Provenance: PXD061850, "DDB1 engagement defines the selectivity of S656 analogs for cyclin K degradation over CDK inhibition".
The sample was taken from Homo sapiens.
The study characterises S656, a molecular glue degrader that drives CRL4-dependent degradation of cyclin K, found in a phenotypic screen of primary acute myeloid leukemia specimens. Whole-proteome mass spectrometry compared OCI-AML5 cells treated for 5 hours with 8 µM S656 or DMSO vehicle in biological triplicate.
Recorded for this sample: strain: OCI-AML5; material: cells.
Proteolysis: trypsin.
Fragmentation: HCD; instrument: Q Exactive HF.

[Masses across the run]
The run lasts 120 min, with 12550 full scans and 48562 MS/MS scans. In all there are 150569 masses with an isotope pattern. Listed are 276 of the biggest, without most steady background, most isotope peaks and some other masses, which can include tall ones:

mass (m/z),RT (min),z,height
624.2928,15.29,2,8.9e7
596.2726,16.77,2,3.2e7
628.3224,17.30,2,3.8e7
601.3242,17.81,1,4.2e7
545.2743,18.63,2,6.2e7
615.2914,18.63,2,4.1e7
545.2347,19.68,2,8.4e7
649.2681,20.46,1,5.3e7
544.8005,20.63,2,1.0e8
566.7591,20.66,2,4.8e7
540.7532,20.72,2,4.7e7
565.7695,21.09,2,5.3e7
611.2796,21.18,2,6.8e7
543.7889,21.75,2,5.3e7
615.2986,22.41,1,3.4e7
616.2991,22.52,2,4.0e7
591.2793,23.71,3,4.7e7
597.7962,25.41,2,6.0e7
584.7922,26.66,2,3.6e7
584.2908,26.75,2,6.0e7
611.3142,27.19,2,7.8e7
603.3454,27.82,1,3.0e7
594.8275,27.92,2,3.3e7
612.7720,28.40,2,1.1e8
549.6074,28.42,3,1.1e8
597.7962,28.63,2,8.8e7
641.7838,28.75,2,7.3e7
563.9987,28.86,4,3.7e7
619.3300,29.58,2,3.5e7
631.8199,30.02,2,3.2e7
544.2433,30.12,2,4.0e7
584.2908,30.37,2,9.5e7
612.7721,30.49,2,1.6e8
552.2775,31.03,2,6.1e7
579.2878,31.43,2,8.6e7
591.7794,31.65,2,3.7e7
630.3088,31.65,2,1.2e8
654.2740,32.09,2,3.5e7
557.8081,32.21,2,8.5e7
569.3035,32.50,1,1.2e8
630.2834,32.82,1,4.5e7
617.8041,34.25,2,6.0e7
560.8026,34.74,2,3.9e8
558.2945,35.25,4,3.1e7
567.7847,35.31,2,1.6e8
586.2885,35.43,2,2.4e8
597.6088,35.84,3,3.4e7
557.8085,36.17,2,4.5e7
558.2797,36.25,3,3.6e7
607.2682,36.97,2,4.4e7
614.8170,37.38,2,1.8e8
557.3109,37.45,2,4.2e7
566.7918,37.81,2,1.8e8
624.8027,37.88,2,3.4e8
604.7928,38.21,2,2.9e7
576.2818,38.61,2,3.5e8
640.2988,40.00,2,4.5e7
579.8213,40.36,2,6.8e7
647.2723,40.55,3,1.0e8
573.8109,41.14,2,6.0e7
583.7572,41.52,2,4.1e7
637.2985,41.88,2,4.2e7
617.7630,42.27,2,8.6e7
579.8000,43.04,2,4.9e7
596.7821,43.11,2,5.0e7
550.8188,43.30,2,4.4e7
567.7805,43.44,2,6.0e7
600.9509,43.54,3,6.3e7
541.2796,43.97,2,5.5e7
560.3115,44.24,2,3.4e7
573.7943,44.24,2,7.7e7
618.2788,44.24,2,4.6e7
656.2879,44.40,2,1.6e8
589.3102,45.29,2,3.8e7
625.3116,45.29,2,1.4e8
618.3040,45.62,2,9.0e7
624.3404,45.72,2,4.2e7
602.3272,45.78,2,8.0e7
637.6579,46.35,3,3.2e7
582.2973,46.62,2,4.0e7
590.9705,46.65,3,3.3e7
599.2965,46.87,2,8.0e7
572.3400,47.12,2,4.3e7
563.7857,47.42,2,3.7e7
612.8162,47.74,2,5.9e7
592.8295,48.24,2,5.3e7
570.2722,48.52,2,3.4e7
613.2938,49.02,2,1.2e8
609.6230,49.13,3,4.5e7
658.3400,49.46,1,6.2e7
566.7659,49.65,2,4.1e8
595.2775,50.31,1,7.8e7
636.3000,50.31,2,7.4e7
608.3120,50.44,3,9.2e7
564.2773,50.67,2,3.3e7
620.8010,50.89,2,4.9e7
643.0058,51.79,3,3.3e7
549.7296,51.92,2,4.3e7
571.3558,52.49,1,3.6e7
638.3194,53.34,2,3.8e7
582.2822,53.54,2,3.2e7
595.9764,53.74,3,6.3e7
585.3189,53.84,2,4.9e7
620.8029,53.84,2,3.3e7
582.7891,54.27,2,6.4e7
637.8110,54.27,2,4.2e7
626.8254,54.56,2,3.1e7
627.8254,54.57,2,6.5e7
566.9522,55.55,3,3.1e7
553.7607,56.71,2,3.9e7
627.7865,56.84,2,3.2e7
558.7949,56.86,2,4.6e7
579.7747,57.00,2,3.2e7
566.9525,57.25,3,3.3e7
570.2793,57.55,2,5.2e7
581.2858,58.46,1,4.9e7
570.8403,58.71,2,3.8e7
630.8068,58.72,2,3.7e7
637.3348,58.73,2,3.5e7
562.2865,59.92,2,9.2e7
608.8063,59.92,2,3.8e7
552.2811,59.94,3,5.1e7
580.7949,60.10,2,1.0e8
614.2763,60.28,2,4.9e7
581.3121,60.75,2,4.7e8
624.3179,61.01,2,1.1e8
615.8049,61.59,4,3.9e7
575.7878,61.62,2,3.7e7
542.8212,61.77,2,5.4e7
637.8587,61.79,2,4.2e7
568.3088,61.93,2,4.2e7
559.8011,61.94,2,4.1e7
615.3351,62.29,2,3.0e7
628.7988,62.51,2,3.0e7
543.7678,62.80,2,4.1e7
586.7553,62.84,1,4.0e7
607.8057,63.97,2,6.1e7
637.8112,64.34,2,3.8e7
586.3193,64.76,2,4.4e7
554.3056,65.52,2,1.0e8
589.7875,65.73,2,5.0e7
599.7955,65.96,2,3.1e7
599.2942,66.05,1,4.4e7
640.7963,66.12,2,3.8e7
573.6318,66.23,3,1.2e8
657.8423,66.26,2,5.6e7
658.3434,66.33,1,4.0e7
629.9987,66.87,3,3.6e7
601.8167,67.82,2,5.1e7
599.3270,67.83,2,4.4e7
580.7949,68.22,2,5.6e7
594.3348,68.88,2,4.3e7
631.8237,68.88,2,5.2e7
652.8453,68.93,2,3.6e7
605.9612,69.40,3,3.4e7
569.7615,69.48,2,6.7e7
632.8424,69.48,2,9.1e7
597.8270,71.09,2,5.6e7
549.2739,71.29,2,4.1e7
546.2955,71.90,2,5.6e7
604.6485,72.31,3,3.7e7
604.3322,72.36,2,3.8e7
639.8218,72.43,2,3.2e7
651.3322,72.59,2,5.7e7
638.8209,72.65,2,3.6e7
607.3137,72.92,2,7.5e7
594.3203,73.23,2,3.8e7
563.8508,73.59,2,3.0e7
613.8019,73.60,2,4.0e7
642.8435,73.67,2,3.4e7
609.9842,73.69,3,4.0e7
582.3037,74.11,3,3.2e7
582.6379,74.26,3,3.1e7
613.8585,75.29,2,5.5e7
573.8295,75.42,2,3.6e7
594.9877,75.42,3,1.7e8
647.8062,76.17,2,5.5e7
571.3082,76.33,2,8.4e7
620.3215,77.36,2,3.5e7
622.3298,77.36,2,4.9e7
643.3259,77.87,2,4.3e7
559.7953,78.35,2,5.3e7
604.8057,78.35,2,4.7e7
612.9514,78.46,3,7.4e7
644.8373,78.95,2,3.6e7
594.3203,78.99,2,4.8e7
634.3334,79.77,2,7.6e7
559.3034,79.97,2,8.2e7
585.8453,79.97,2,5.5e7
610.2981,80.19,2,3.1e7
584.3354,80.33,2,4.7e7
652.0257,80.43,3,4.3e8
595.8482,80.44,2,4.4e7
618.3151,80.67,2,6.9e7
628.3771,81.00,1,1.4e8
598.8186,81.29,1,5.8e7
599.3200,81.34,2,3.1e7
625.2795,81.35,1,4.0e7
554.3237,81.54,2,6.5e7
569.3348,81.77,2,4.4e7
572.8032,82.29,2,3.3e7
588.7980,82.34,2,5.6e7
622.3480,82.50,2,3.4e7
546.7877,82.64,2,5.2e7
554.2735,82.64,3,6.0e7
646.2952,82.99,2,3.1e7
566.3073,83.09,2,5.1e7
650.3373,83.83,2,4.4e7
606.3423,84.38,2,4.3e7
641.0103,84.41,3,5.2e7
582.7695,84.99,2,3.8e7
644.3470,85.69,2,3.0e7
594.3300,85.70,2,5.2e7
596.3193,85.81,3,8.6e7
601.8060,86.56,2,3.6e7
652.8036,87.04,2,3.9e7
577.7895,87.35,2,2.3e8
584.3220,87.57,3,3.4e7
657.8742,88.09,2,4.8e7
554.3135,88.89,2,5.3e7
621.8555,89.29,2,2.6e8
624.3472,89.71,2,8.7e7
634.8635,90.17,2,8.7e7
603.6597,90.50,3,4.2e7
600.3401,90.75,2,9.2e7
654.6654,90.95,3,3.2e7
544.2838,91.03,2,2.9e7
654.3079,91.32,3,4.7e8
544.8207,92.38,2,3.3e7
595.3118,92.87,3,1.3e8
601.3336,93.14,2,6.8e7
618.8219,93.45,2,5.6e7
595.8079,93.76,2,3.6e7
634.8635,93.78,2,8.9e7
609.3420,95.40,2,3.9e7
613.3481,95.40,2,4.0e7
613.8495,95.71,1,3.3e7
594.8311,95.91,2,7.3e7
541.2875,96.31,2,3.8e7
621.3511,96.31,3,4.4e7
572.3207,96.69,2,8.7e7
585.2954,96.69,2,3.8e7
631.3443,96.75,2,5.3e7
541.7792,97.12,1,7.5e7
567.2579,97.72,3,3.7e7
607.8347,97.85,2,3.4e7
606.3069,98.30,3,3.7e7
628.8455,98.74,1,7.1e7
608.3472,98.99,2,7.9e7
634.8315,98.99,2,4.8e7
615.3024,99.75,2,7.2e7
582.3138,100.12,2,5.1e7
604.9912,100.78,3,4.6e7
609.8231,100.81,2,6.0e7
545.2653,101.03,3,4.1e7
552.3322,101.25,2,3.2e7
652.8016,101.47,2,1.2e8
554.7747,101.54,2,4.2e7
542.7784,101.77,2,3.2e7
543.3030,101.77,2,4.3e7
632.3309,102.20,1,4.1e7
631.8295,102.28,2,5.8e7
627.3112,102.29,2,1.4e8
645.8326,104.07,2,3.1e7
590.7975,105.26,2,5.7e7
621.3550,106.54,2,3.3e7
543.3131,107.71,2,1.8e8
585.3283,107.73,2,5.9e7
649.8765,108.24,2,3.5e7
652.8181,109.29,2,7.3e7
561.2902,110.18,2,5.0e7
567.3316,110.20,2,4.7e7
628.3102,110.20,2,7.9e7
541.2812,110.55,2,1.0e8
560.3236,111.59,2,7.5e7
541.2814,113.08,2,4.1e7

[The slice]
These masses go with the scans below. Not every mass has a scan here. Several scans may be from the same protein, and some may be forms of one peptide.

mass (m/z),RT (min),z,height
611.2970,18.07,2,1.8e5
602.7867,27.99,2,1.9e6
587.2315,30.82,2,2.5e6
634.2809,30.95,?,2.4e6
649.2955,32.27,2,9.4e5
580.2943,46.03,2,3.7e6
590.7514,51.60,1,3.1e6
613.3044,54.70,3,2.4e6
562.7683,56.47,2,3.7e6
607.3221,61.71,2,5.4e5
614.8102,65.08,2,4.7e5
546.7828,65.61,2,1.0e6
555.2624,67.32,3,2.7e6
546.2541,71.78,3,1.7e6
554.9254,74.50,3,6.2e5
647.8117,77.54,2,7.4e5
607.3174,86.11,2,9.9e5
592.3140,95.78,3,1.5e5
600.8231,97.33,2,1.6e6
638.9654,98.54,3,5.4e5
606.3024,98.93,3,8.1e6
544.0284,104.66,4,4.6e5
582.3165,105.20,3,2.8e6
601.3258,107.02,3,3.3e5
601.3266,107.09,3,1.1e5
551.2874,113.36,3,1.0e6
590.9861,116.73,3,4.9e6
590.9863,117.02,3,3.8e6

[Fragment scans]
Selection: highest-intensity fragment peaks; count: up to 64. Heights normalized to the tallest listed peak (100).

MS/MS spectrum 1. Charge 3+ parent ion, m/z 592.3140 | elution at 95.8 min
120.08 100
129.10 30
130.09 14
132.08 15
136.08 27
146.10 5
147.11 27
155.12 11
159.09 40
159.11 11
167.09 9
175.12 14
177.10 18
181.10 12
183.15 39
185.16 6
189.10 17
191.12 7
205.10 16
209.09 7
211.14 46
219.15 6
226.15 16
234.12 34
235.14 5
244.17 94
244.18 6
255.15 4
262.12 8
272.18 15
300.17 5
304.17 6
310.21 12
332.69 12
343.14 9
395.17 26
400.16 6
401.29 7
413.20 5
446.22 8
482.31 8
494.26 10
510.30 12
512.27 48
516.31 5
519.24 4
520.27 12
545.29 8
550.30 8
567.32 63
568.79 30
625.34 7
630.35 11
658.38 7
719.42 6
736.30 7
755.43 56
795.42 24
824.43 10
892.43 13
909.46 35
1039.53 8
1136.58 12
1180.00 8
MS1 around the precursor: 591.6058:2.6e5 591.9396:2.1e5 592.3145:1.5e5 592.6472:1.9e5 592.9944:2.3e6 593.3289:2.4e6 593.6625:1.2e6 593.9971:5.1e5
Annotation: [(175.12, "y1 +R"), (401.29, "y3 +II"), (516.31, "y4 +D"), (630.35, "y5 +N"), (824.43, "y6 +H[Carbamidomethyl]"), (1039.53, "y8 +SQ"), (520.27, "y8^2+"), (1136.58, "y9 +P"), (568.79, "y9^2+"), (625.34, "y10^2+ +L"), (209.09, "b2-H2O"), (395.17, "b3-H2O"), (159.09, "imm W")]
Candidate: EPWLLPSQH[Carbamidomethyl]NDIIR (0.90)
Source protein: Neutral alpha-glucosidase AB (GANAB, Q14697)

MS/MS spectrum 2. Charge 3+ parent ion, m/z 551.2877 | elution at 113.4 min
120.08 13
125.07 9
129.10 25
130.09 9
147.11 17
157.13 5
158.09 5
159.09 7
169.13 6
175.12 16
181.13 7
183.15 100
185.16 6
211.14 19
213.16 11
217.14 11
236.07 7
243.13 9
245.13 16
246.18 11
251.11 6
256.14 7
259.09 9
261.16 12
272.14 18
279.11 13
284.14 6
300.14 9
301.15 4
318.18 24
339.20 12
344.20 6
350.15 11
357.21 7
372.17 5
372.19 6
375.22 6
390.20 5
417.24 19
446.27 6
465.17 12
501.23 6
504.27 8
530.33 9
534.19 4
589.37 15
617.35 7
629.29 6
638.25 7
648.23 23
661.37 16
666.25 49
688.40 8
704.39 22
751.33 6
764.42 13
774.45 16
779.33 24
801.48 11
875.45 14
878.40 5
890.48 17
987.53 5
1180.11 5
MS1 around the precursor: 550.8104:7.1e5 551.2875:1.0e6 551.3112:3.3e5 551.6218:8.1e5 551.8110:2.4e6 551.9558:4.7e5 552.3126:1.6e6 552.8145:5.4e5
Annotation: [(147.11, "y1 +K"), (261.16, "y2 +N"), (318.18, "y3 +G"), (417.24, "y4 +V"), (530.33, "y5 +L"), (661.37, "y6 +M"), (774.45, "y7 +I"), (279.11, "b2 +[Delta:H(2)C(2)]-DH"), (350.15, "b3 +A"), (465.17, "b4 +D"), (666.25, "b6 +SN"), (779.33, "b7 +I"), (878.40, "b8 +V"), (129.10, "y1-H2O"), (130.09, "y1-NH3"), (301.15, "y3-NH3"), (534.19, "b5-H2O"), (648.23, "b6-H2O"), (251.11, "a2"), (638.25, "a6"), (751.33, "a7"), (344.20, "int. VIM")]
Candidate: [Delta:H(2)C(2)]-DHADSNIVIMLVGNK (0.90)
Source protein: Ras-related protein Rab-11B (RAB11B, Q15907) (or a close relative)

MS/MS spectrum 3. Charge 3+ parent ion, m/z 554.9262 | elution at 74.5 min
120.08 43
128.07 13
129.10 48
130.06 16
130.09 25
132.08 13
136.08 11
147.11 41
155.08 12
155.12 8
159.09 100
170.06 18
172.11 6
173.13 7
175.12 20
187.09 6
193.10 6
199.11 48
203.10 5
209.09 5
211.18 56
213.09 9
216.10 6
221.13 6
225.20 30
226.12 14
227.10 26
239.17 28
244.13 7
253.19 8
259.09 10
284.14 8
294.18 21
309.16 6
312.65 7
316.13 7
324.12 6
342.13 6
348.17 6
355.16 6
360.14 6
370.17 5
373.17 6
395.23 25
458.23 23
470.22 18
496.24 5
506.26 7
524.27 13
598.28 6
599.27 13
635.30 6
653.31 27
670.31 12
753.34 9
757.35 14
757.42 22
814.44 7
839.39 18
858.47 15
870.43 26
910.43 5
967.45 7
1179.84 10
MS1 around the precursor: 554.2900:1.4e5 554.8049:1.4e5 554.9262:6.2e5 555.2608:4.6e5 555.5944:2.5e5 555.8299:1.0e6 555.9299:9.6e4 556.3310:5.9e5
Annotation: [(147.11, "y1 +K"), (294.18, "y2 +F"), (395.23, "y3 +T"), (524.27, "y4 +E"), (653.31, "y5 +E"), (839.39, "y6 +W"), (910.43, "y7 +A"), (967.45, "y8 +G"), (227.10, "b2 +[Delta:H(2)C(2)]-AE"), (470.22, "b4 +KD"), (599.27, "b5 +E"), (753.34, "b7 +PG"), (129.10, "y1-H2O"), (130.09, "y1-NH3"), (506.26, "y4-H2O"), (635.30, "y5-H2O"), (209.09, "b2-H2O"), (199.11, "a2"), (155.08, "int. PG"), (226.12, "int. PGA"), (244.13, "int. KD"), (259.09, "int. EE"), (316.13, "int. WE"), (324.12, "int. DEP-H2O"), (342.13, "int. DEP"), (355.16, "int. EPGA"), (360.14, "int. EET"), (373.17, "int. EKD"), (120.08, "imm F"), (159.09, "imm W")]
Candidate: [Delta:H(2)C(2)]-AEKDEPGAWEETFK (0.85)
Source protein: Neutral alpha-glucosidase AB (GANAB, Q14697)

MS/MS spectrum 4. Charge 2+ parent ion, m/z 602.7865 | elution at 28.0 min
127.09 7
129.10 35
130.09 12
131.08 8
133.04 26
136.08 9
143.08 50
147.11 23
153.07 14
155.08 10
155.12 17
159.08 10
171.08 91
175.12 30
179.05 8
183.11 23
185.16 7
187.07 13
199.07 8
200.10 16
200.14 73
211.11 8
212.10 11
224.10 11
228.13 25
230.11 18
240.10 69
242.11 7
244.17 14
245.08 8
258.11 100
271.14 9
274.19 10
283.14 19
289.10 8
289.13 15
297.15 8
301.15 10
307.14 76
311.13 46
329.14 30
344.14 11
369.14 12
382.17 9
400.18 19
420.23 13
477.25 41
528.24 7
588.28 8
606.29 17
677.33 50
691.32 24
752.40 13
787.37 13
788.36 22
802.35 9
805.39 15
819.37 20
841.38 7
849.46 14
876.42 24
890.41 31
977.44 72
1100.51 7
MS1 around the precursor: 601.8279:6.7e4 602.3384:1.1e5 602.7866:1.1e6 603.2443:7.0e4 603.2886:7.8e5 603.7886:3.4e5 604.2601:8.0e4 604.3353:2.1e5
Annotation: [(175.12, "y1 +R"), (274.19, "y2 +V"), (691.32, "y5 +C[Carbamidomethyl]QE"), (819.37, "y6 +Q"), (890.41, "y7 +A"), (977.44, "y8 +S"), (228.13, "b2 +NL"), (802.35, "b7"), (211.11, "b2-NH3"), (297.15, "b3-H2O"), (200.14, "a2"), (133.04, "imm C(cam)")]
Candidate: NLSAQC[Carbamidomethyl]QEVR (0.90)
Source protein: Isoform 1 of Rho guanine nucleotide exchange factor 7 (ARHGEF7, Q14155-1) (or a close relative)

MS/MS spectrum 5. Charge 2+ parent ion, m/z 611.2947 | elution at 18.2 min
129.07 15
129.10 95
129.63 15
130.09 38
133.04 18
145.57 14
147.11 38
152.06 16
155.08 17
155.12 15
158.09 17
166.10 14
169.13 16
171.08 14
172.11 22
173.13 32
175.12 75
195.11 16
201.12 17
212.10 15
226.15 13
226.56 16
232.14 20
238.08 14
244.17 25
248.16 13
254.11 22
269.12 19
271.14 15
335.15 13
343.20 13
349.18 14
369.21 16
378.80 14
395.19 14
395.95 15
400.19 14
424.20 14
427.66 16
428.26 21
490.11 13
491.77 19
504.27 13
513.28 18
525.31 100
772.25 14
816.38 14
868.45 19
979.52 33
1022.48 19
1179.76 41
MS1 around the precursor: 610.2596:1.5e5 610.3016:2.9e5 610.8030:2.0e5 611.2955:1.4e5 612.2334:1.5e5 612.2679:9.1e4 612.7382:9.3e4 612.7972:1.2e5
Annotation: [(175.12, "y1 +R"), (232.14, "y2 +G"), (428.26, "y4 +PV"), (525.31, "y5 +P"), (1022.48, "y9"), (271.14, "b3 +QAA"), (400.19, "b4 +E"), (158.09, "y1-NH3"), (254.11, "b3-NH3"), (172.11, "a2"), (133.04, "imm C(cam)")]
Candidate: QAAEC[Carbamidomethyl]HPPVGR (0.99)
Source protein: Cohesin subunit SA-2 (STAG2, Q8N3U4)

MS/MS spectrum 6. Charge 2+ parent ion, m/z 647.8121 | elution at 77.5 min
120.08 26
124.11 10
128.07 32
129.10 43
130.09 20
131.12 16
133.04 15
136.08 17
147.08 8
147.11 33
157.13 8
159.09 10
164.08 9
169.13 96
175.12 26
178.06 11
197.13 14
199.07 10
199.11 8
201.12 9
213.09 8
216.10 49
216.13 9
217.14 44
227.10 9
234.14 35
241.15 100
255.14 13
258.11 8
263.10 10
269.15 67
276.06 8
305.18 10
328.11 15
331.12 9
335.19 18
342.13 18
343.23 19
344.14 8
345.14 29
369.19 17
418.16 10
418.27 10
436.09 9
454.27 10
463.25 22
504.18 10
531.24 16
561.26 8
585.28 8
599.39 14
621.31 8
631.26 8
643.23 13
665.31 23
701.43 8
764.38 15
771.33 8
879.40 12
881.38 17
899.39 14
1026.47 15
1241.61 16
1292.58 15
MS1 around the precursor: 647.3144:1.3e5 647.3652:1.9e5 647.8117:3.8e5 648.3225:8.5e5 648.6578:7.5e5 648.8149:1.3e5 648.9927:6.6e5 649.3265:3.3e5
Annotation: [(147.11, "y1 +K"), (234.14, "y2 +S"), (335.19, "y3 +T"), (463.25, "y5 +GA"), (665.31, "y7 +SD"), (764.38, "y8 +V"), (879.40, "y9 +D"), (1026.47, "y10 +F"), (269.15, "b2 +[Delta:H(2)C(2)]-LE"), (531.24, "b4 +FD"), (129.10, "y1-H2O"), (130.09, "y1-NH3"), (216.13, "y2-H2O"), (241.15, "a2"), (331.12, "int. SDGA"), (345.14, "int. DGAT"), (120.08, "imm F")]
Candidate: [Delta:H(2)C(2)]-LEFDVSDGATSK (0.85)
Source protein: Transforming acidic coiled-coil-containing protein 3 (TACC3, Q9Y6A5)

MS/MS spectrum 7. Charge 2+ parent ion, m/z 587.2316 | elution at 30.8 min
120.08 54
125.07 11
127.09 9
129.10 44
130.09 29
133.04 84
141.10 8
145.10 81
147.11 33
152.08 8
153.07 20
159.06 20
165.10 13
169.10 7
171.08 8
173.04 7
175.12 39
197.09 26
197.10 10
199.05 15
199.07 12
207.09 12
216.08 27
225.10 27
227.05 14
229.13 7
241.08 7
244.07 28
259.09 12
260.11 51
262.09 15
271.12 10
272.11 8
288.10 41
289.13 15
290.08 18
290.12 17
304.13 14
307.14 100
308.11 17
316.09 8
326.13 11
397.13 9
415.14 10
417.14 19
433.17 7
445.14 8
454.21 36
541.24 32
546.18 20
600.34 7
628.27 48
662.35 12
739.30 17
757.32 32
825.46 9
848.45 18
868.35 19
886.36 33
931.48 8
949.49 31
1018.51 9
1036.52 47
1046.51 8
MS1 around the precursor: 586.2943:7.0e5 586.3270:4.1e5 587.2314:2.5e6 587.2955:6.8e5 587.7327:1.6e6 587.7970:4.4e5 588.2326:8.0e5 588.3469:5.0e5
Annotation: [(147.11, "y1 +K"), (307.14, "y2 +C[Carbamidomethyl]"), (454.21, "y3 +F"), (541.24, "y4 +S"), (271.12, "y4^2+"), (628.27, "y5 +S"), (757.32, "y6 +E"), (886.36, "y7 +E"), (288.10, "b2 +[Delta:H(2)C(2)]-TC[Carbamidomethyl]"), (417.14, "b3 +E"), (546.18, "b4 +E"), (129.10, "y1-H2O"), (130.09, "y1-NH3"), (289.13, "y2-H2O"), (290.12, "y2-NH3"), (739.30, "y6-H2O"), (868.35, "y7-H2O"), (260.11, "a2"), (241.08, "int. EE-H2O"), (259.09, "int. EE"), (262.09, "int. C[Carbamidomethyl]E-CO"), (290.08, "int. C[Carbamidomethyl]E"), (308.11, "int. FC[Carbamidomethyl]"), (120.08, "imm F"), (133.04, "imm C(cam)")]
Candidate: [Delta:H(2)C(2)]-TC[Carbamidomethyl]EESSFC[Carbamidomethyl]K (0.90)
Source protein: Neutral alpha-glucosidase AB (GANAB, Q14697)

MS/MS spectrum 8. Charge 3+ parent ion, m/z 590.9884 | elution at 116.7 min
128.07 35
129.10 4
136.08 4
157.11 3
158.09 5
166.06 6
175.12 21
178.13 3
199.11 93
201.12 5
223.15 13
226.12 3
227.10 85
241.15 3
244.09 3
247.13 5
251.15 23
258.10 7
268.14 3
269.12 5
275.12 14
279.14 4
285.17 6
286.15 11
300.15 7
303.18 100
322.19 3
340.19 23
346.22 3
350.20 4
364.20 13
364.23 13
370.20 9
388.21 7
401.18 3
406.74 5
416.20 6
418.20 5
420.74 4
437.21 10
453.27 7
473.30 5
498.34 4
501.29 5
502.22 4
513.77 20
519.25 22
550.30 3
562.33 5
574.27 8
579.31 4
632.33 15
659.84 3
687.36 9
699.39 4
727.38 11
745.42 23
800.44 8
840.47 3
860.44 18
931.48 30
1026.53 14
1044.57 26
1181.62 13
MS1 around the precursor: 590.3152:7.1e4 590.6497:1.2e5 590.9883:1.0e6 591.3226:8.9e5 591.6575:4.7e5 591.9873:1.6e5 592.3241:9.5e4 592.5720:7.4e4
Annotation: [(175.12, "y1 +R"), (303.18, "y2 +Q"), (418.20, "y3 +D"), (519.25, "y4 +T"), (632.33, "y5 +L"), (745.42, "y6 +L"), (860.44, "y7 +D"), (931.48, "y8 +A"), (1044.57, "y9 +L"), (1181.62, "y10 +H"), (659.84, "y11^2+ +H"), (227.10, "b2 +[Delta:H(2)C(2)]-AE"), (340.19, "b3 +I"), (453.27, "b4 +I"), (727.38, "b6 +HH"), (364.20, "b6^2+"), (840.47, "b7 +L"), (420.74, "b7^2+"), (1026.53, "b9 +AD"), (513.77, "b9^2+"), (157.11, "y1-H2O"), (158.09, "y1-NH3"), (285.17, "y2-H2O"), (286.15, "y2-NH3"), (401.18, "y3-NH3"), (502.22, "y4-NH3"), (199.11, "a2"), (699.39, "a6"), (223.15, "int. IH-CO"), (244.09, "int. DQ"), (247.13, "int. HH-CO"), (251.15, "int. IH"), (275.12, "int. HH"), (300.15, "int. LAD"), (322.19, "int. HLA"), (364.23, "int. IIH"), (388.21, "int. IHH"), (437.21, "int. HLAD"), (501.29, "int. IIHH")]
Candidate: [Delta:H(2)C(2)]-AEIIHHLADLLTDQR (0.90)
Source protein: Delta-1-pyrroline-5-carboxylate synthase (ALDH18A1, P54886)

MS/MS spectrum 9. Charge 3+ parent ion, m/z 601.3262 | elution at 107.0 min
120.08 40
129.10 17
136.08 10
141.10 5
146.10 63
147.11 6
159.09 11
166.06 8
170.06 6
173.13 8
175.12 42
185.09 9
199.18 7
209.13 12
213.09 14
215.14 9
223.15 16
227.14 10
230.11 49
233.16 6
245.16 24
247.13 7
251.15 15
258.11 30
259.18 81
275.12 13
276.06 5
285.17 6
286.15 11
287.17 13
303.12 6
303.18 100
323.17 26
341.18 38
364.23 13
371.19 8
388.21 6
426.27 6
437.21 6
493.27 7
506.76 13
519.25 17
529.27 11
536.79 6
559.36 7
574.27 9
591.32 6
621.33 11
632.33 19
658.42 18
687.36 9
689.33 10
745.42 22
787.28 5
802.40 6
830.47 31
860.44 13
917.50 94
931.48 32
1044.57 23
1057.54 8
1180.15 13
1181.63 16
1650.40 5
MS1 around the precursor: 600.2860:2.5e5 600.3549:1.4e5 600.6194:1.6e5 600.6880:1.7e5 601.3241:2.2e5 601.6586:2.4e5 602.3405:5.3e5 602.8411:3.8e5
Against scan 8, the neutral mass is about 31.01 Da heavier. The peaks in common include that scan's y2, y4, y5, y6, y7, y8, y9 and y10. Shifted by that mass, divided by the ion's charge: that scan's b2 to 258.11, b3 to 371.19, b9 to 1057.54, b9^2+ to 529.27.
Annotation: [(175.12, "y1 +R"), (303.18, "y2 +Q"), (519.25, "y4 +TD"), (632.33, "y5 +L"), (745.42, "y6 +L"), (860.44, "y7 +D"), (931.48, "y8 +A"), (1044.57, "y9 +L"), (1181.63, "y10 +H"), (591.32, "y10^2+"), (258.11, "b2 +[Carbamidomethyl]-AE"), (371.19, "b3 +I"), (621.33, "b5 +IH"), (1057.54, "b9"), (529.27, "b9^2+"), (285.17, "y2-H2O"), (286.15, "y2-NH3"), (230.11, "a2"), (364.23, "int. IIH"), (388.21, "int. IHH"), (437.21, "int. HLAD"), (493.27, "int. EIIH")]
Candidate: [Carbamidomethyl]-AEIIHHLADLLTDQR (0.70)
Source protein: Delta-1-pyrroline-5-carboxylate synthase (ALDH18A1, P54886), if the peptide is right

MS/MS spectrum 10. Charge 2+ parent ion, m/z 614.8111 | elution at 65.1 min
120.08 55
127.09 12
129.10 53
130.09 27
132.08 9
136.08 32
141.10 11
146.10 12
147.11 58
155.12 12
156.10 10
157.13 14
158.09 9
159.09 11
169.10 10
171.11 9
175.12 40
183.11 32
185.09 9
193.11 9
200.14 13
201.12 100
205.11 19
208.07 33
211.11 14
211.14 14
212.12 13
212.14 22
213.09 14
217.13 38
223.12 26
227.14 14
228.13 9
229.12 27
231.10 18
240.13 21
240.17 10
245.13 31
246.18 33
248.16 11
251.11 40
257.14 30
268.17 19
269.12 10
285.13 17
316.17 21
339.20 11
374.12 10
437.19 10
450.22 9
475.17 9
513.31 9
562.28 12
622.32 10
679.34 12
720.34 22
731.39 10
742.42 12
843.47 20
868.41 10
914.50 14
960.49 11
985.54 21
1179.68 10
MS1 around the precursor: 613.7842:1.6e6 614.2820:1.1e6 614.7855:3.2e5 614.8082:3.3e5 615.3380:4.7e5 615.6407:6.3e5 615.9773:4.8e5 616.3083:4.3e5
Annotation: [(147.11, "y1 +K"), (248.16, "y2 +T"), (622.32, "y5 +PNY"), (679.34, "y6 +G"), (251.11, "b2 +[Delta:H(2)C(2)]-SH"), (437.19, "b3 +W"), (129.10, "y1-H2O"), (130.09, "y1-NH3"), (960.49, "y8-H2O"), (223.12, "a2"), (136.08, "imm Y"), (159.09, "imm W")]
Candidate: [Delta:H(2)C(2)]-SHWLGPNYTK (0.80)
Source protein: AMP deaminase 2 (AMPD2, Q01433), if the peptide is right

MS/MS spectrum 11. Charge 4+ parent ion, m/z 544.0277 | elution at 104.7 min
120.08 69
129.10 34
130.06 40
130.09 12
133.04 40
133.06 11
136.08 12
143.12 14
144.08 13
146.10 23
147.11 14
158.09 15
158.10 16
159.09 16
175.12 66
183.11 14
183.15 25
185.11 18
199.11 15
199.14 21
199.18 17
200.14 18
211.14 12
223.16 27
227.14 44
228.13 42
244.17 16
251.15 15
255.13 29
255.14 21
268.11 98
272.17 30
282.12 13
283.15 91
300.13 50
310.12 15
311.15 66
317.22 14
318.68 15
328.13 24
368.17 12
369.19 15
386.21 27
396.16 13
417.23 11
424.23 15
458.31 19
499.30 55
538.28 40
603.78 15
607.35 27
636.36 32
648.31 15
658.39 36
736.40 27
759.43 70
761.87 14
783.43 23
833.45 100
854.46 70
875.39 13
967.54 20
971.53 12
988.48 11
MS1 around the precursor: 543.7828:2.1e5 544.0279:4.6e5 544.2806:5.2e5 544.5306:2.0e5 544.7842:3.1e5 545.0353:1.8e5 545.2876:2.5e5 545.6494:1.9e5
Annotation: [(175.12, "y1 +R"), (272.17, "y2 +P"), (386.21, "y3 +N"), (499.30, "y4 +L"), (636.36, "y5 +H"), (318.68, "y5^2+"), (783.43, "y6 +F"), (854.46, "y7 +A"), (967.54, "y8 +I"), (761.87, "y13^2+"), (311.15, "b2 +[Delta:H(2)C(2)]-FH"), (424.23, "b3 +I"), (538.28, "b4 +N"), (603.78, "b10^2+"), (158.09, "y1-NH3"), (255.14, "y2-NH3"), (369.19, "y3-NH3"), (146.10, "a1"), (283.15, "a2"), (396.16, "int. SGNH"), (120.08, "imm F"), (133.04, "imm C(cam)")]
Candidate: [Delta:H(2)C(2)]-FHINLC[Carbamidomethyl]SGNHIAFHLNPR (0.90)
Source protein: Galectin-9 (LGALS9, O00182)

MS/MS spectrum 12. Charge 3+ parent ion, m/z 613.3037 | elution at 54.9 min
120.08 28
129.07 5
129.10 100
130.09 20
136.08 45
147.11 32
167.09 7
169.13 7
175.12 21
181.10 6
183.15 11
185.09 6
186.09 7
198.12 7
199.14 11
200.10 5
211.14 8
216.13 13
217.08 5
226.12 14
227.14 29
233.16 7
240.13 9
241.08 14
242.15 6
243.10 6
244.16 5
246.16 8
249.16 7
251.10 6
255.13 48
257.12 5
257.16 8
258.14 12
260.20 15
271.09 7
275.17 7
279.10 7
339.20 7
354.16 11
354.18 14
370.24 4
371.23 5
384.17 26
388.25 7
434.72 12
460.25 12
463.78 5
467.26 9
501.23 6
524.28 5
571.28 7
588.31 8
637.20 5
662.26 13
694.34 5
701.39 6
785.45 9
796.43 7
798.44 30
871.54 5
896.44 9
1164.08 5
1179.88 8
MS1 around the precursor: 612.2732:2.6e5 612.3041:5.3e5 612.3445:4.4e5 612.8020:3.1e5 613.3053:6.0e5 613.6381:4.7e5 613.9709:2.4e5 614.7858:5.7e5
Annotation: [(147.11, "y1 +K"), (275.17, "y2 +Q"), (460.25, "y4 +GQ"), (588.31, "y5 +Q"), (701.39, "y6 +I"), (798.44, "y7 +P"), (463.78, "y8^2+ +K"), (255.13, "b2 +[Delta:H(2)C(2)]-ID"), (384.17, "b3 +E"), (662.26, "b5 +YD"), (129.10, "y1-H2O"), (130.09, "y1-NH3"), (257.16, "y2-H2O"), (258.14, "y2-NH3"), (571.28, "y5-NH3"), (227.14, "a2"), (339.20, "int. PIQ"), (524.28, "int. PIQGQ"), (136.08, "imm Y")]
Candidate: [Delta:H(2)C(2)]-IDEYDYSKPIQGQQK (0.90)
Source protein: Succinate dehydrogenase [ubiquinone] flavoprotein subunit, mitochondrial (SDHA, P31040)

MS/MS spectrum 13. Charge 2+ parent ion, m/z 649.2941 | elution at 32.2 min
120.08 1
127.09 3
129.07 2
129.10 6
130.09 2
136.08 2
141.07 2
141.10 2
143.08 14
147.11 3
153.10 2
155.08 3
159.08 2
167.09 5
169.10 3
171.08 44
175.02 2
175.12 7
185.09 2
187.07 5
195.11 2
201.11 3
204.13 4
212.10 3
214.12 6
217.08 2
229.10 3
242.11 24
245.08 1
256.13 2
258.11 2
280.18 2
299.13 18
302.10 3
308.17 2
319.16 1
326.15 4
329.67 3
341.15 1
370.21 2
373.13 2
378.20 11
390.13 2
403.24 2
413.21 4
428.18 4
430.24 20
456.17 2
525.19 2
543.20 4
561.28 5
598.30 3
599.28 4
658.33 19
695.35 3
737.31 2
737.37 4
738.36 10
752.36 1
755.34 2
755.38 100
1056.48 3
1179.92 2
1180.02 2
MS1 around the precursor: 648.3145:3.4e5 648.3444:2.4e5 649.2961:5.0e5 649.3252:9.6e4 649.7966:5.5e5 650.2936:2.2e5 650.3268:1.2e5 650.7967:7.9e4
Annotation: [(175.12, "y1 +R"), (430.24, "y4 +PAS"), (561.28, "y5 +M"), (658.33, "y6 +P"), (329.67, "y6^2+"), (755.38, "y7 +P"), (378.20, "y7^2+"), (1056.48, "y10 +GED"), (171.08, "b2 +[Delta:H(2)C(2)]-SG"), (242.11, "b3 +A"), (299.13, "b4 +G"), (428.18, "b5 +E"), (543.20, "b6 +D"), (737.31, "b8 +PP"), (413.21, "y4-NH3"), (737.37, "y7-H2O"), (738.36, "y7-NH3"), (525.19, "b6-H2O"), (143.08, "a2"), (214.12, "a3"), (129.07, "int. GA"), (141.07, "int. AS-H2O"), (141.10, "int. PA-CO"), (159.08, "int. AS"), (169.10, "int. PA"), (187.07, "int. GE"), (195.11, "int. PP"), (201.11, "int. PM-CO"), (217.08, "int. ED-CO"), (229.10, "int. PM"), (245.08, "int. ED"), (256.13, "int. PAS"), (258.11, "int. AGE"), (302.10, "int. GED"), (326.15, "int. PPM"), (373.13, "int. AGED")]
Candidate: [Delta:H(2)C(2)]-SGAGEDPPMPASR (0.90)
Source protein: Transforming acidic coiled-coil-containing protein 3 (TACC3, Q9Y6A5)

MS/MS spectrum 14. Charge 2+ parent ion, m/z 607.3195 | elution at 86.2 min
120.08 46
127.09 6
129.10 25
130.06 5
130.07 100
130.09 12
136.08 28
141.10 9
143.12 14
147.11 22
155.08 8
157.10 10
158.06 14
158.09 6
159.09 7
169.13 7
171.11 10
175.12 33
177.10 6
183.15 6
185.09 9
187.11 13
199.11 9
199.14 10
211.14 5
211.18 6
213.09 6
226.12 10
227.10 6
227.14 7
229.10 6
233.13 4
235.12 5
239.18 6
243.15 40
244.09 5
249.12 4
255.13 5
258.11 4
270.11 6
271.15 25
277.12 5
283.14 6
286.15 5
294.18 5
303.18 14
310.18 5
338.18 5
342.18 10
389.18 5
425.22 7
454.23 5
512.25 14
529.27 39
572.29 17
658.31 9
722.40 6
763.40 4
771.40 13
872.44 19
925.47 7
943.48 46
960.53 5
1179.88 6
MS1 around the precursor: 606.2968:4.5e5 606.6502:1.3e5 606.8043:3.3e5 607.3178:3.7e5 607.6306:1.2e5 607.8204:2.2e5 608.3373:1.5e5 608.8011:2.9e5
Annotation: [(175.12, "y1 +R"), (303.18, "y2 +Q"), (529.27, "y4 +PE"), (658.31, "y5 +E"), (771.40, "y6 +L"), (872.44, "y7 +T"), (943.48, "y8 +A"), (158.06, "b1 +[Delta:H(2)C(2)]-M"), (271.15, "b2 +L"), (342.18, "b3 +A"), (158.09, "y1-NH3"), (286.15, "y2-NH3"), (512.25, "y4-NH3"), (925.47, "y8-H2O"), (425.22, "b4-H2O"), (130.07, "a1"), (243.15, "a2"), (199.11, "int. EP-CO"), (227.10, "int. EP"), (258.11, "int. EQ")]
Candidate: [Delta:H(2)C(2)]-MLATLEPEQR (0.85)
Source protein: Delta-1-pyrroline-5-carboxylate synthase (ALDH18A1, P54886)

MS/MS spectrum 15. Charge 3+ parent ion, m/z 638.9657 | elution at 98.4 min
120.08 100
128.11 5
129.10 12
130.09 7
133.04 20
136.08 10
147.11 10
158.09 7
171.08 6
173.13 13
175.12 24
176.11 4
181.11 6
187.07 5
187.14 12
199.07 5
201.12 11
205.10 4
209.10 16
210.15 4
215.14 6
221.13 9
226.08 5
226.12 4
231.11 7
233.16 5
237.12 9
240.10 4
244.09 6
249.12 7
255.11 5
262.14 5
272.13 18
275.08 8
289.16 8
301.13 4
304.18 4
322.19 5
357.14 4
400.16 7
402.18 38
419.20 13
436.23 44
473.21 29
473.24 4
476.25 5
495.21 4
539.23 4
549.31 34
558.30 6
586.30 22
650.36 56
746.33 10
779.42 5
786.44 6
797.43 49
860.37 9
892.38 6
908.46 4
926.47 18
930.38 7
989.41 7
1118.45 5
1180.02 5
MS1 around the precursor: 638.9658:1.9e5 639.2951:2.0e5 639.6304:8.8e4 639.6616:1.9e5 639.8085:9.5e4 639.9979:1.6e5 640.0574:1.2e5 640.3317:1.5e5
Annotation: [(175.12, "y1 +R"), (289.16, "y2 +N"), (436.23, "y3 +F"), (549.31, "y4 +I"), (650.36, "y5 +T"), (797.43, "y6 +F"), (926.47, "y7 +E"), (402.18, "b3 +TYH"), (473.21, "b4 +A"), (586.30, "b5 +L"), (746.33, "b6 +C[Carbamidomethyl]"), (860.37, "b7 +N"), (989.41, "b8 +E"), (495.21, "b8^2+"), (1118.45, "b9 +E"), (158.09, "y1-NH3"), (272.13, "y2-NH3"), (419.20, "y3-NH3"), (779.42, "y6-H2O"), (908.46, "y7-H2O"), (237.12, "a2"), (558.30, "a5"), (181.11, "int. HA-CO"), (187.14, "int. TI-CO"), (209.10, "int. HA"), (215.14, "int. TI"), (221.13, "int. FT-CO"), (226.08, "int. NE-H2O"), (231.11, "int. FT-H2O"), (244.09, "int. NE"), (249.12, "int. FT"), (275.08, "int. C[Carbamidomethyl]N"), (301.13, "int. YH"), (322.19, "int. HAL"), (476.25, "int. TIFN"), (120.08, "imm F"), (133.04, "imm C(cam)"), (136.08, "imm Y")]
Candidate: TYHALC[Carbamidomethyl]NEEFTIFNR (0.99)
Source protein: Cohesin subunit SA-2 (STAG2, Q8N3U4)

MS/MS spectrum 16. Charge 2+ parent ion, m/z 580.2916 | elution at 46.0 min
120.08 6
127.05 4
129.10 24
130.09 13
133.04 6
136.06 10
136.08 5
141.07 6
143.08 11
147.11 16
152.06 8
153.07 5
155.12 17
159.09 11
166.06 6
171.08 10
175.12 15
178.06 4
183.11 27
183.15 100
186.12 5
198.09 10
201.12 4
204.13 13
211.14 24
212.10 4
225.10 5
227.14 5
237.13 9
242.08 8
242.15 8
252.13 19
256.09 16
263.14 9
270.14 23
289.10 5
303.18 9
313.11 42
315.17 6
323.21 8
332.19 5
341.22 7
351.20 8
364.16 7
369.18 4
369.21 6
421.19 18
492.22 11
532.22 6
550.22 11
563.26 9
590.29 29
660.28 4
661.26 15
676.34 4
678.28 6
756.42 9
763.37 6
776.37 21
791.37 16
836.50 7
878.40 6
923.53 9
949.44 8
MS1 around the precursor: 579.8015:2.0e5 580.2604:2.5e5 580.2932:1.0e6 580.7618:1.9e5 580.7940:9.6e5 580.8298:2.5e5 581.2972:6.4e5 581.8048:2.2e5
Annotation: [(147.11, "y1 +K"), (204.13, "y2 +G"), (364.16, "y3 +C[Carbamidomethyl]"), (421.19, "y4 +G"), (550.22, "y5 +E"), (678.28, "y6 +Q"), (791.37, "y7 +L"), (183.11, "b2 +[Delta:H(2)C(2)]-VG"), (270.14, "b3 +S"), (369.21, "b4 +V"), (129.10, "y1-H2O"), (130.09, "y1-NH3"), (186.12, "y2-H2O"), (532.22, "y5-H2O"), (660.28, "y6-H2O"), (661.26, "y6-NH3"), (252.13, "b3-H2O"), (351.20, "b4-H2O"), (155.12, "a2"), (242.15, "a3"), (341.22, "a4"), (133.04, "imm C(cam)")]
Candidate: [Delta:H(2)C(2)]-VGSVLQEGC[Carbamidomethyl]GK (0.90)
Source protein: Succinate dehydrogenase [ubiquinone] flavoprotein subunit, mitochondrial (SDHA, P31040)

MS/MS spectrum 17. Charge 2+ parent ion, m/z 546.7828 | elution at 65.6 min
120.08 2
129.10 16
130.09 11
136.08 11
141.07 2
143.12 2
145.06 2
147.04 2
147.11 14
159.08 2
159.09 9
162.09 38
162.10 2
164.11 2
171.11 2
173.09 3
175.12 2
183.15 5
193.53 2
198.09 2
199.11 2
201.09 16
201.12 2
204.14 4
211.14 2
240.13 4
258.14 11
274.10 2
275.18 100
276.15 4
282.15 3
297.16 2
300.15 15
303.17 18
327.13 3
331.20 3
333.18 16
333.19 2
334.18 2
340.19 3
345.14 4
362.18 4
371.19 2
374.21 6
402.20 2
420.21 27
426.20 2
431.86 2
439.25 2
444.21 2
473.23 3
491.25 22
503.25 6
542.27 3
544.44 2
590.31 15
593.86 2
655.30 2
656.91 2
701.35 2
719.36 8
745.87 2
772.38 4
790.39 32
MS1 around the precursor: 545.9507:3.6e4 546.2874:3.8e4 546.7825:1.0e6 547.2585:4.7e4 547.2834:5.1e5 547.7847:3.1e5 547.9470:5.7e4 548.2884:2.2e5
Annotation: [(147.11, "y1 +K"), (276.15, "y2 +E"), (333.18, "y3 +G"), (420.21, "y4 +S"), (491.25, "y5 +A"), (590.31, "y6 +V"), (719.36, "y7 +E"), (790.39, "y8 +A"), (303.17, "b2 +[Delta:H(2)C(2)]-YL"), (374.21, "b3 +A"), (503.25, "b4 +E"), (129.10, "y1-H2O"), (130.09, "y1-NH3"), (258.14, "y2-H2O"), (402.20, "y4-H2O"), (473.23, "y5-H2O"), (701.35, "y7-H2O"), (772.38, "y8-H2O"), (162.09, "a1"), (275.18, "a2"), (141.07, "int. AS-H2O"), (143.12, "int. VA-CO"), (145.06, "int. SG"), (159.08, "int. AS"), (171.11, "int. VA"), (173.09, "int. AE-CO"), (201.09, "int. AE"), (274.10, "int. SGE"), (282.15, "int. AEV-H2O"), (300.15, "int. AEV"), (345.14, "int. ASGE"), (371.19, "int. AEVA"), (136.08, "imm Y")]
Candidate: [Delta:H(2)C(2)]-YLAEVASGEK (0.85)
Source protein: 14-3-3 protein eta (YWHAH, Q04917)

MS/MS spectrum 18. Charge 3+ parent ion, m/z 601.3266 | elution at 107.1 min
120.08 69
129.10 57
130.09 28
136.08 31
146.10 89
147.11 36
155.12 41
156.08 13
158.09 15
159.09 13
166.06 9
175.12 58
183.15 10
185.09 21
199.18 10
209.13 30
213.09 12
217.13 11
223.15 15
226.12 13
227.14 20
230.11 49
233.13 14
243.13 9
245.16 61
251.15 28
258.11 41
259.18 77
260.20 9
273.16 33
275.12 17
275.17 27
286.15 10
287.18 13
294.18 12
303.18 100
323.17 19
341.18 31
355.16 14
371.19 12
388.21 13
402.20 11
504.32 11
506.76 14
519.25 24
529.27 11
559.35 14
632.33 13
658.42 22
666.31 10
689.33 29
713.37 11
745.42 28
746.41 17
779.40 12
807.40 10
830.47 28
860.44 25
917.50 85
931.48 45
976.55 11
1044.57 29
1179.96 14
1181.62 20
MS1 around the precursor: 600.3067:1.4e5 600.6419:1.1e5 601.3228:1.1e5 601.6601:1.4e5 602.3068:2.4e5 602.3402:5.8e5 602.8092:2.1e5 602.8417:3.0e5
Annotation: [(175.12, "y1 +R"), (303.18, "y2 +Q"), (519.25, "y4 +TD"), (632.33, "y5 +L"), (745.42, "y6 +L"), (860.44, "y7 +D"), (931.48, "y8 +A"), (1044.57, "y9 +L"), (1181.62, "y10 +H"), (258.11, "b2 +[Carbamidomethyl]-AE"), (371.19, "b3 +I"), (529.27, "b9^2+"), (158.09, "y1-NH3"), (286.15, "y2-NH3"), (230.11, "a2"), (388.21, "int. IHH")]
Candidate: [Carbamidomethyl]-AEIIHHLADLLTDQR (0.35)
Source protein: Delta-1-pyrroline-5-carboxylate synthase (ALDH18A1, P54886), if the peptide is right

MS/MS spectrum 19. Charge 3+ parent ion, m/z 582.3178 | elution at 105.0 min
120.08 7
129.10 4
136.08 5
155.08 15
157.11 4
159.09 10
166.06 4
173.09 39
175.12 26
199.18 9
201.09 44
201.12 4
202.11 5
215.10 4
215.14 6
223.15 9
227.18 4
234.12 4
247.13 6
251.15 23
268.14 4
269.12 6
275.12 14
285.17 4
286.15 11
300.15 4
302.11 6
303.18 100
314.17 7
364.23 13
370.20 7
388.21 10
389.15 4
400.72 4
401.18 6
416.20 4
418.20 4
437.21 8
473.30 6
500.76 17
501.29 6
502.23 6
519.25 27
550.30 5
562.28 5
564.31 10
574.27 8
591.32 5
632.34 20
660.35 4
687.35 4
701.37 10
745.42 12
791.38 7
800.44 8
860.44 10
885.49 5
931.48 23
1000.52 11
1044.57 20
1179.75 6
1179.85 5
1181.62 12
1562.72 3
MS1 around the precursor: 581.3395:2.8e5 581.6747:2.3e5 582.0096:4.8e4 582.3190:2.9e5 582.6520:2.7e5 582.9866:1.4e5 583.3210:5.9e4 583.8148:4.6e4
Compared with scan 8, the neutral mass is about 26.01 Da lighter. Recurring here: that scan's y3, y4, y5, y6, y7, y8, y9 and y10. Moved by the same mass, divided by the ion's charge: scan 8's b2 to 201.09, b3 to 314.17, b6 to 701.37, b9 to 1000.52, b9^2+ to 500.76.
Annotation: [(175.12, "y1 +R"), (303.18, "y2 +Q"), (418.20, "y3 +D"), (519.25, "y4 +T"), (632.34, "y5 +L"), (745.42, "y6 +L"), (860.44, "y7 +D"), (931.48, "y8 +A"), (1044.57, "y9 +L"), (1181.62, "y10 +H"), (591.32, "y10^2+"), (201.09, "b2 +AE"), (314.17, "b3 +I"), (564.31, "b5 +IH"), (701.37, "b6 +H"), (885.49, "b8 +LA"), (1000.52, "b9 +D"), (500.76, "b9^2+"), (157.11, "y1-H2O"), (285.17, "y2-H2O"), (286.15, "y2-NH3"), (401.18, "y3-NH3"), (502.23, "y4-NH3"), (173.09, "a2"), (199.18, "int. II-CO"), (215.14, "int. LT"), (223.15, "int. IH-CO"), (227.18, "int. II"), (247.13, "int. HH-CO"), (251.15, "int. IH"), (275.12, "int. HH"), (300.15, "int. LAD"), (364.23, "int. IIH"), (388.21, "int. IHH"), (437.21, "int. HLAD"), (501.29, "int. IIHH")]
Candidate: AEIIHHLADLLTDQR (0.99)
Source protein: Delta-1-pyrroline-5-carboxylate synthase (ALDH18A1, P54886)

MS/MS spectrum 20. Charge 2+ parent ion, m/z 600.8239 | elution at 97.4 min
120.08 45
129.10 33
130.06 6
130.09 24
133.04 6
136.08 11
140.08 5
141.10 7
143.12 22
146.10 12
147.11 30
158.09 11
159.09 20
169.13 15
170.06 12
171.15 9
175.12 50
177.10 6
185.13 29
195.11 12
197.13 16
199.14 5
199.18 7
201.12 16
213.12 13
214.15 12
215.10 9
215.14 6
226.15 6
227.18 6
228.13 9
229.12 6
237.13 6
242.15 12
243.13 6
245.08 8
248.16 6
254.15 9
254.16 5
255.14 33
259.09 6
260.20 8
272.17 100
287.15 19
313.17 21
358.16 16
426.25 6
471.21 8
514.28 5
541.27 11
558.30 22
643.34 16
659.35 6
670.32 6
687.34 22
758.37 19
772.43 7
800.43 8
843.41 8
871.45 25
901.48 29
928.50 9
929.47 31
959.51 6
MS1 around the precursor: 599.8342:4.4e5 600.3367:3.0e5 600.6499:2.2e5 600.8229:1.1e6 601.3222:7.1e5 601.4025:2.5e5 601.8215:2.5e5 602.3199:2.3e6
Annotation: [(175.12, "y1 +R"), (272.17, "y2 +P"), (643.34, "y5 +ELE"), (758.37, "y6 +D"), (871.45, "y7 +I"), (514.28, "y8^2+ +R"), (558.30, "b4"), (687.34, "b5 +E"), (800.43, "b6 +L"), (929.47, "b7 +E"), (158.09, "y1-NH3"), (254.16, "y2-H2O"), (255.14, "y2-NH3"), (313.17, "b2-NH3"), (426.25, "b3-NH3"), (541.27, "b4-NH3"), (670.32, "b5-NH3"), (146.10, "a1"), (659.35, "a5"), (772.43, "a6"), (901.48, "a7"), (201.12, "int. ID-CO"), (215.14, "int. EL-CO"), (229.12, "int. ID"), (243.13, "int. EL"), (245.08, "int. DE"), (358.16, "int. IDE"), (120.08, "imm F")]
Candidate: [Delta:H(2)C(2)]-FRIDELEPR (0.90)
Source protein: Neutral alpha-glucosidase AB (GANAB, Q14697)

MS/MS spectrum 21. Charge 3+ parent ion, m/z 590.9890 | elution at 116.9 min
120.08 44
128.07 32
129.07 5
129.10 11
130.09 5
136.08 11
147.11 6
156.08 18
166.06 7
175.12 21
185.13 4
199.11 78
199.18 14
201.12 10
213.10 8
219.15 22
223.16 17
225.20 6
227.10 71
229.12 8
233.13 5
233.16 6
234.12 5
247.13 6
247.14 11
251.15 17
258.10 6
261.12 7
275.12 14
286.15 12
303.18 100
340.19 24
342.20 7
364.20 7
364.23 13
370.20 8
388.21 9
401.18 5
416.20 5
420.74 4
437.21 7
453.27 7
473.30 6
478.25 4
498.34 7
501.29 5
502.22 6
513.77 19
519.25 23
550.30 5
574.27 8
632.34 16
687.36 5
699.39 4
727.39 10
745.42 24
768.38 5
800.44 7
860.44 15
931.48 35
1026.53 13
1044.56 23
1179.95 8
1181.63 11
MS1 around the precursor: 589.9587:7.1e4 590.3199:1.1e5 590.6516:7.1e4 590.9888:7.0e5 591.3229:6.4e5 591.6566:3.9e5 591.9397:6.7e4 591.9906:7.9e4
Same precursor as scan 8 and at about the same time. Recurring here: that scan's y2, y4, y5, y6, y7, y8, y9 and y10.
Annotation: [(175.12, "y1 +R"), (303.18, "y2 +Q"), (519.25, "y4 +TD"), (632.34, "y5 +L"), (745.42, "y6 +L"), (860.44, "y7 +D"), (931.48, "y8 +A"), (1044.56, "y9 +L"), (1181.63, "y10 +H"), (227.10, "b2 +[Delta:H(2)C(2)]-AE"), (340.19, "b3 +I"), (453.27, "b4 +I"), (727.39, "b6 +HH"), (364.20, "b6^2+"), (420.74, "b7^2+ +L"), (1026.53, "b9 +AD"), (513.77, "b9^2+"), (286.15, "y2-NH3"), (401.18, "y3-NH3"), (502.22, "y4-NH3"), (199.11, "a2"), (699.39, "a6"), (185.13, "int. LA"), (201.12, "int. DL-CO"), (223.16, "int. IH-CO"), (229.12, "int. DL"), (247.13, "int. HH-CO"), (251.15, "int. IH"), (275.12, "int. HH"), (342.20, "int. DLL"), (364.23, "int. IIH"), (388.21, "int. IHH"), (437.21, "int. HLAD"), (501.29, "int. IIHH")]
Candidate: [Delta:H(2)C(2)]-AEIIHHLADLLTDQR (0.85)
Source protein: Delta-1-pyrroline-5-carboxylate synthase (ALDH18A1, P54886)

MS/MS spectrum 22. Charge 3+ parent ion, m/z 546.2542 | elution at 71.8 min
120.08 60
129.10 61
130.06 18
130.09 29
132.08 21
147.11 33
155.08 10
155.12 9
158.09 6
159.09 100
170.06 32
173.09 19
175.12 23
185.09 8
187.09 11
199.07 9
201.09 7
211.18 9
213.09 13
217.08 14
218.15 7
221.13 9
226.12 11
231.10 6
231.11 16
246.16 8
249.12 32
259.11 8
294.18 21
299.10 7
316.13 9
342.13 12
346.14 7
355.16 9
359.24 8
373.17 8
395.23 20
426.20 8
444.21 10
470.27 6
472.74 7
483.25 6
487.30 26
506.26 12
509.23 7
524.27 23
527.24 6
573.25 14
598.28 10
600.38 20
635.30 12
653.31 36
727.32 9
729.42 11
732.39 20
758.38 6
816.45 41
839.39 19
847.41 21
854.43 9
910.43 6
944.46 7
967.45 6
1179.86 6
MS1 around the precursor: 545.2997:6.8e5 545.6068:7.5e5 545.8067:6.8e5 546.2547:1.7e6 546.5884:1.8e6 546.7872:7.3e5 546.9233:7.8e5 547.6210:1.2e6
Relative to scan 3, this peptide measures about 26.02 Da lighter. Recurring here: that scan's y1, y2, y3, y4, y5, y6, y7 and y8. Shifted by that mass: that scan's b2 to 201.09, b4 to 444.21, b5 to 573.25, b7 to 727.32.
Annotation: [(147.11, "y1 +K"), (294.18, "y2 +F"), (395.23, "y3 +T"), (524.27, "y4 +E"), (653.31, "y5 +E"), (839.39, "y6 +W"), (910.43, "y7 +A"), (967.45, "y8 +G"), (201.09, "b2 +AE"), (444.21, "b4 +KD"), (573.25, "b5 +E"), (727.32, "b7 +PG"), (129.10, "y1-H2O"), (130.09, "y1-NH3"), (506.26, "y4-H2O"), (635.30, "y5-H2O"), (426.20, "b4-H2O"), (355.16, "b7-H2O^2+"), (173.09, "a2"), (155.08, "int. PG"), (213.09, "int. ET-H2O"), (221.13, "int. TF-CO"), (226.12, "int. PGA"), (231.10, "int. ET"), (231.11, "int. TF-H2O"), (249.12, "int. TF"), (316.13, "int. WE"), (342.13, "int. DEP"), (373.17, "int. EKD"), (120.08, "imm F"), (159.09, "imm W")]
Candidate: AEKDEPGAWEETFK (0.99)
Source protein: Neutral alpha-glucosidase AB (GANAB, Q14697)

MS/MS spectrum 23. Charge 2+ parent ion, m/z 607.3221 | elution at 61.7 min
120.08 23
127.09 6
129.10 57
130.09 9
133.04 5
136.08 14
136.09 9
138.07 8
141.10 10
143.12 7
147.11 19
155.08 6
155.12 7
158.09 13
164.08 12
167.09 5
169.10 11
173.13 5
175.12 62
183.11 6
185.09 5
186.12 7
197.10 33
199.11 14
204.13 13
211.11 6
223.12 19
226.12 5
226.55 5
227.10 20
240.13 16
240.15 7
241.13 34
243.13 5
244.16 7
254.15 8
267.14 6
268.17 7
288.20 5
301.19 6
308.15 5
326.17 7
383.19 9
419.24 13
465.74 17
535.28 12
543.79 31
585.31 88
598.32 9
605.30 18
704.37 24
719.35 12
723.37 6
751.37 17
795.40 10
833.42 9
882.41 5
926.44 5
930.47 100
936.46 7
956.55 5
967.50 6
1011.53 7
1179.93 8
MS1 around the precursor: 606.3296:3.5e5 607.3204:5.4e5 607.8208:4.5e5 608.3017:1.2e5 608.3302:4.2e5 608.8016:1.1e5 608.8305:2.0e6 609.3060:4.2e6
Annotation: [(175.12, "y1 +R"), (288.20, "y2 +L"), (419.24, "y3 +M"), (605.30, "y5 +GE"), (704.37, "y6 +V"), (833.42, "y7 +E"), (930.47, "y8 +P"), (465.74, "y8^2+"), (543.79, "y9^2+ +R"), (795.40, "b7"), (926.44, "b8 +M"), (158.09, "y1-NH3"), (535.28, "y9-NH3^2+"), (267.14, "b2-NH3"), (598.32, "p-H2O^2+"), (326.17, "int. PEV"), (383.19, "int. PEVG")]
Candidate: [Delta:H(2)C(2)]-TRPEVGEMLR (0.90)
Source protein: Chaperone Ric-8A (RIC8A, Q9NPQ8)

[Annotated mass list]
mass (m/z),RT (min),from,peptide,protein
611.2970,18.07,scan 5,QAAEC[Carbamidomethyl]HPPVGR,STAG2
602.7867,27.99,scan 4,NLSAQC[Carbamidomethyl]QEVR,ARHGEF7 (or a close relative)
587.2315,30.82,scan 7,[Delta:H(2)C(2)]-TC[Carbamidomethyl]EESSFC[Carbamidomethyl]K,GANAB
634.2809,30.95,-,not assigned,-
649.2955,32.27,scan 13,[Delta:H(2)C(2)]-SGAGEDPPMPASR,TACC3
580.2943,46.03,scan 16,[Delta:H(2)C(2)]-VGSVLQEGC[Carbamidomethyl]GK,SDHA
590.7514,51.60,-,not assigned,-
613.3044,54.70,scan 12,[Delta:H(2)C(2)]-IDEYDYSKPIQGQQK,SDHA
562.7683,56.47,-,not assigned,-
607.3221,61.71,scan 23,[Delta:H(2)C(2)]-TRPEVGEMLR,RIC8A
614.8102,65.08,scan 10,[Delta:H(2)C(2)]-SHWLGPNYTK (uncertain),"AMPD2, if the peptide is right"
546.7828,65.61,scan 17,[Delta:H(2)C(2)]-YLAEVASGEK,YWHAH
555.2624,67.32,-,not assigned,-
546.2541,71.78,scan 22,AEKDEPGAWEETFK,GANAB
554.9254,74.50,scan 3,[Delta:H(2)C(2)]-AEKDEPGAWEETFK,GANAB
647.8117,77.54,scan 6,[Delta:H(2)C(2)]-LEFDVSDGATSK,TACC3
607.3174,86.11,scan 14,[Delta:H(2)C(2)]-MLATLEPEQR,ALDH18A1
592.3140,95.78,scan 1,EPWLLPSQH[Carbamidomethyl]NDIIR,GANAB
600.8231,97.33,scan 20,[Delta:H(2)C(2)]-FRIDELEPR,GANAB
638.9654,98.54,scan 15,TYHALC[Carbamidomethyl]NEEFTIFNR,STAG2
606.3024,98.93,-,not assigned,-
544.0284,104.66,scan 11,[Delta:H(2)C(2)]-FHINLC[Carbamidomethyl]SGNHIAFHLNPR,LGALS9
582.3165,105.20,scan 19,AEIIHHLADLLTDQR,ALDH18A1
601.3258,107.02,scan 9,[Carbamidomethyl]-AEIIHHLADLLTDQR (uncertain),"ALDH18A1, if the peptide is right"
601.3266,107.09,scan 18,[Carbamidomethyl]-AEIIHHLADLLTDQR (only a guess),"ALDH18A1, if the peptide is right"
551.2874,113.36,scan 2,[Delta:H(2)C(2)]-DHADSNIVIMLVGNK,RAB11B (or a close relative)
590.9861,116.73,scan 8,[Delta:H(2)C(2)]-AEIIHHLADLLTDQR,ALDH18A1
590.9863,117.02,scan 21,[Delta:H(2)C(2)]-AEIIHHLADLLTDQR,ALDH18A1

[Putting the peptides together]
- Scans 1, 3, 7, 20 and 22: 4 peptides of Neutral alpha-glucosidase AB (GANAB, Q14697). These scans cover residues 40-48, 101-109, 218-231 and 685-698 of its 944 residues.
- Scans 5 and 15: 2 peptides of Cohesin subunit SA-2 (STAG2, Q8N3U4). These scans cover residues 531-541 and 635-649 of its 1231 residues.
- Scans 6 and 13: 2 peptides of Transforming acidic coiled-coil-containing protein 3 (TACC3, Q9Y6A5). These scans cover residues 338-349 and 388-400 of its 838 residues.
- Scans 8, 14, 19 and 21: 2 peptides of Delta-1-pyrroline-5-carboxylate synthase (ALDH18A1, P54886). These scans cover residues 376-400 of its 795 residues. Scans 9 and 18 may belong here too.
- Scans 12 and 16: 2 peptides of Succinate dehydrogenase [ubiquinone] flavoprotein subunit, mitochondrial (SDHA, P31040). These scans cover residues 528-538 and 601-615 of its 664 residues.